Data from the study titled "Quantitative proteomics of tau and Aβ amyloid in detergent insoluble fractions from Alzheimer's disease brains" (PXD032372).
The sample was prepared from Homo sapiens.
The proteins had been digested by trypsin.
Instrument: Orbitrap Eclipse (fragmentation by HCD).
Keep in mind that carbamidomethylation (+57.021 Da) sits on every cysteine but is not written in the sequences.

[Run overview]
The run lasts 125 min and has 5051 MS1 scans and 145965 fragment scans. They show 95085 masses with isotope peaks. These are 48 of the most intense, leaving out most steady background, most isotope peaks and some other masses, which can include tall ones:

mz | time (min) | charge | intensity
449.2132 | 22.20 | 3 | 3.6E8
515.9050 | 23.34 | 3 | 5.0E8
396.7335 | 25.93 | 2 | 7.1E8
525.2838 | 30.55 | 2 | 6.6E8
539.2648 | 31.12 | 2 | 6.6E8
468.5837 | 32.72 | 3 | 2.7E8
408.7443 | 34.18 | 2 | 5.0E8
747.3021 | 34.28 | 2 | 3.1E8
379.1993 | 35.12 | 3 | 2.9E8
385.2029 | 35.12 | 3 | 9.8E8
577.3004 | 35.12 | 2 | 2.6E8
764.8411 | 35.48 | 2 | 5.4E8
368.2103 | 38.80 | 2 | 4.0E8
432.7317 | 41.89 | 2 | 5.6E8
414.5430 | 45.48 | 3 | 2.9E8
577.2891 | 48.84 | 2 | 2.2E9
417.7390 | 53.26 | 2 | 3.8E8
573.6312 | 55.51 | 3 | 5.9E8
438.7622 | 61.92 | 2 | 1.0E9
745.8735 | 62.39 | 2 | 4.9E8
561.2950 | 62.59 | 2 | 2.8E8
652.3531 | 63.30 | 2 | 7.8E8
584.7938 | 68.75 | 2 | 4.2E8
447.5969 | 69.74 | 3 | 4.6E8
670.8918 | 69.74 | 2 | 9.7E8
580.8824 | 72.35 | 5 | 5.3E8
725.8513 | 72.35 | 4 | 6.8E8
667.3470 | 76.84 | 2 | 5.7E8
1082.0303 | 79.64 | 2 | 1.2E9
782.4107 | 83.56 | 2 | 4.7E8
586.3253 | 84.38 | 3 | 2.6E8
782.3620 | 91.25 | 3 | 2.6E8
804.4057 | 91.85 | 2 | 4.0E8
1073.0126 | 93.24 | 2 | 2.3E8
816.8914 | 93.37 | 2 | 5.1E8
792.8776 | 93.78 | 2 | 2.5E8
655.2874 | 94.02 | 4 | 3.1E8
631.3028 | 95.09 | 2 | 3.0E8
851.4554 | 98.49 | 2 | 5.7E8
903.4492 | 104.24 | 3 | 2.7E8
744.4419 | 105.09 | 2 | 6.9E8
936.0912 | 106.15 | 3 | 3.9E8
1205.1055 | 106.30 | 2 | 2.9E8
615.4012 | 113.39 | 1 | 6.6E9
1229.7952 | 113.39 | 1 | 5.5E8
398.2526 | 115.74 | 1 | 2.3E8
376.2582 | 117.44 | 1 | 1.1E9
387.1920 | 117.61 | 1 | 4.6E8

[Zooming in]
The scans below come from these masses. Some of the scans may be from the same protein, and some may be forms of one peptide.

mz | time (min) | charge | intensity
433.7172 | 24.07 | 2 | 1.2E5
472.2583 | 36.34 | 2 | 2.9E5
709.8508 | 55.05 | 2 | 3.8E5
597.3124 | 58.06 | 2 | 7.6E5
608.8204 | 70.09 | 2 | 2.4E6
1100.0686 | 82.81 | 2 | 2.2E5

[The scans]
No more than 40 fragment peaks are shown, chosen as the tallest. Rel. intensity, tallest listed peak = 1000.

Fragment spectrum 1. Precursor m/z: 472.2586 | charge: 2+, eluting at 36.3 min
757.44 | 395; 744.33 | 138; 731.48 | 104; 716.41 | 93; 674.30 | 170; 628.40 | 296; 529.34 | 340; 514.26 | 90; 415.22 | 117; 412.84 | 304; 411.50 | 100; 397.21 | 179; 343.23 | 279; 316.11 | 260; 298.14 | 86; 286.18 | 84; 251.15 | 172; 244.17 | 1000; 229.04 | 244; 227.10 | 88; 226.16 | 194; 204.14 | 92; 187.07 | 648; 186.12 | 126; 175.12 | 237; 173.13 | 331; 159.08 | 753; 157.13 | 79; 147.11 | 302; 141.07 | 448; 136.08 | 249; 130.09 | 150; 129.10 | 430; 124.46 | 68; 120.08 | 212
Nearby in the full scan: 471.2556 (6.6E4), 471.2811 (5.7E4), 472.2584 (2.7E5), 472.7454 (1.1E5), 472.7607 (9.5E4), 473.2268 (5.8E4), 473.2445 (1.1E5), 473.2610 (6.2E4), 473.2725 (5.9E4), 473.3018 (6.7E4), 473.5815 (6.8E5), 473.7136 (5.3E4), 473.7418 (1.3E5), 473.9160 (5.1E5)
Best candidate: GEEVSVVPK
How sure: very high, 99%
Identified fragments: y1-18 (129.10); y1-17 (130.09); y1 (147.11); a2 (159.08); b2 (187.07); y2-18 (226.16); y2 (244.17); int. VSV (286.18); b3 (316.11); y3 (343.23); int. EVSV (415.22); y5 (529.34); y6 (628.40); y7 (757.44)

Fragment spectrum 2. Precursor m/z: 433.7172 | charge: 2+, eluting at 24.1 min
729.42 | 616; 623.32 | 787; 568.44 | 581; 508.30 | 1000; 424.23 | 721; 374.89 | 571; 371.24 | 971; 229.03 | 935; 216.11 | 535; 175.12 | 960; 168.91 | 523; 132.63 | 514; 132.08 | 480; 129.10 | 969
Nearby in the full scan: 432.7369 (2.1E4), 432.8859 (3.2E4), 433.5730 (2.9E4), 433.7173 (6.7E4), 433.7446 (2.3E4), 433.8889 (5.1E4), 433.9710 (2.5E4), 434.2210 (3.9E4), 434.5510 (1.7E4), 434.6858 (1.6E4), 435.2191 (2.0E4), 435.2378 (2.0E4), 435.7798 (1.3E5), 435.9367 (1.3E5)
Best candidate: GWDHPVR
How sure: very high, 99%
Identified fragments: y1 (175.12); a2 (216.11); y3 (371.24); y4 (508.30); y5 (623.32)

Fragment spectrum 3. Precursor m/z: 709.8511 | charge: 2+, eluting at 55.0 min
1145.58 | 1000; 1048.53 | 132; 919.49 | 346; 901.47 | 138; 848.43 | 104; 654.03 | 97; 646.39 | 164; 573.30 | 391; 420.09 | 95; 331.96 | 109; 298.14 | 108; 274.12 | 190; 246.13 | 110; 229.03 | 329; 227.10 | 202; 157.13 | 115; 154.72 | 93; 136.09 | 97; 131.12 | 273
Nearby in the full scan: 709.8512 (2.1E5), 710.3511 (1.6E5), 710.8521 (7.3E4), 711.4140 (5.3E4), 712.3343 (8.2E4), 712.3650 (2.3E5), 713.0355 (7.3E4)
Best candidate: LCPEASDIATSVR
How sure: high, 90%
Identified fragments: int. PE (227.10); a2 (246.13); b2 (274.12); int. PEA (298.14); y11(2+) (573.30); y6 (646.39); y8 (848.43); y9-18 (901.47); y9 (919.49); y10 (1048.53); y11 (1145.58)

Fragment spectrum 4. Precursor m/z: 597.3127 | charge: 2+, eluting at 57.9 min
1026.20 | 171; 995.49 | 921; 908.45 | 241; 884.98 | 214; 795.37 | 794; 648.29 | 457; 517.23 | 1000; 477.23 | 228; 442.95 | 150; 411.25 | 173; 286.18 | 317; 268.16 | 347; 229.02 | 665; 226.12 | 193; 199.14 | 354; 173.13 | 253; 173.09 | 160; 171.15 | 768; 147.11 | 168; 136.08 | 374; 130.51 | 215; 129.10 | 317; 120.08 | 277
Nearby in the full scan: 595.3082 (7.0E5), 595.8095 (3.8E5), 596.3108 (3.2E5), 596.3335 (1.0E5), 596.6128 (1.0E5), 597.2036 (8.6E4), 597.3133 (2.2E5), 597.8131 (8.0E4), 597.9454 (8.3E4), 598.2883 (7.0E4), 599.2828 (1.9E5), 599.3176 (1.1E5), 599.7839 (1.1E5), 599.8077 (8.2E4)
Best candidate: VVSIFGNTGDGK
How sure: very high, 99%
Identified fragments: imm(F) (120.08); y1-18 (129.10); y1 (147.11); a2 (171.15); b2 (199.14); b3-18 (268.16); b3 (286.18); y5 (477.23); y7 (648.29); y8 (795.37); y9 (908.45); y10 (995.49)

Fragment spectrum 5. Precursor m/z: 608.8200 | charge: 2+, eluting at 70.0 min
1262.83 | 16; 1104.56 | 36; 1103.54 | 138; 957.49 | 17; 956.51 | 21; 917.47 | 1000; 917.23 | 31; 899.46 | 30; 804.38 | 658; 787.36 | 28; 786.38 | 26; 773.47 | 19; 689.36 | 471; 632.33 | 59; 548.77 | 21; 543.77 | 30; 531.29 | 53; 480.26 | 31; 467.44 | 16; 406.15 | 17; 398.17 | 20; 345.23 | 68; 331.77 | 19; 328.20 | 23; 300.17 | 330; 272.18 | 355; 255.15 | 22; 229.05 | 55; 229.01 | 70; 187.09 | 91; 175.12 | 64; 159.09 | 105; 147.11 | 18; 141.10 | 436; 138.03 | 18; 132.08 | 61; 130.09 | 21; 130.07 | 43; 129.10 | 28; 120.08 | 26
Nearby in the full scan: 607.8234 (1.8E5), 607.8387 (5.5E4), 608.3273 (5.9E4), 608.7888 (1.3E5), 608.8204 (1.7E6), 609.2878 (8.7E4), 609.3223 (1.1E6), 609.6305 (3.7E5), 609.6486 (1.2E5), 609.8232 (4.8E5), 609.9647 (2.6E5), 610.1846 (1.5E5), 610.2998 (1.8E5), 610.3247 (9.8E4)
Best candidate: IWIDGTGEGLR
How sure: very high, 99%
Identified fragments: imm(W) (159.09); y1 (175.12); a2 (272.18); b2 (300.17); y3 (345.23); y5 (531.29); y10-17(2+) (543.77); y6 (632.33); y7 (689.36); y8-18 (786.38); y8-17 (787.36); y8 (804.38); y9-18 (899.46); y9 (917.47); y10 (1103.54)

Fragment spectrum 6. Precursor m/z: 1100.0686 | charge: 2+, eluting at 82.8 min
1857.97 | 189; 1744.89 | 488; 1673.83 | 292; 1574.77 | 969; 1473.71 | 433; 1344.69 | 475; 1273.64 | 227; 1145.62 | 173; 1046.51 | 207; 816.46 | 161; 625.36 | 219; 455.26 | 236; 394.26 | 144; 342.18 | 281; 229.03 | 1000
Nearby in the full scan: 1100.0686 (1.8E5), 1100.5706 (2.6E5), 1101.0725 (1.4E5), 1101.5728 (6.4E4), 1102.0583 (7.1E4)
Best candidate: NVQLAVTEAQVDDEGGTLIAR
How sure: high, 90%
Identified fragments: b3 (342.18); b4 (455.26); b6 (625.36); y8 (816.46); y10 (1046.51); y12 (1273.64); y13 (1344.69); y14 (1473.71); y15 (1574.77); y16 (1673.83); y17 (1744.89); y18 (1857.97)

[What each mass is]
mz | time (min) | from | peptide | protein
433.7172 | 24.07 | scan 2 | GWDHPVR | ZFYVE1
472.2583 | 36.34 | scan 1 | GEEVSVVPK | ZFYVE1
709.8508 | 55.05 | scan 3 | LCPEASDIATSVR | RUFY1
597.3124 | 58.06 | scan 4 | VVSIFGNTGDGK | ZFYVE1
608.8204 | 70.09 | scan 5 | IWIDGTGEGLR | GLUL
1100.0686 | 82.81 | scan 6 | NVQLAVTEAQVDDEGGTLIAR | ZFYVE1

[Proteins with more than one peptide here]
- Scans 1, 2, 4 and 6: 4 peptides of Zinc finger FYVE domain-containing protein 1 (ZFYVE1, Q9HBF4). These scans cover residues 182-193, 479-487, 659-679 and 759-765 of its 777 residues.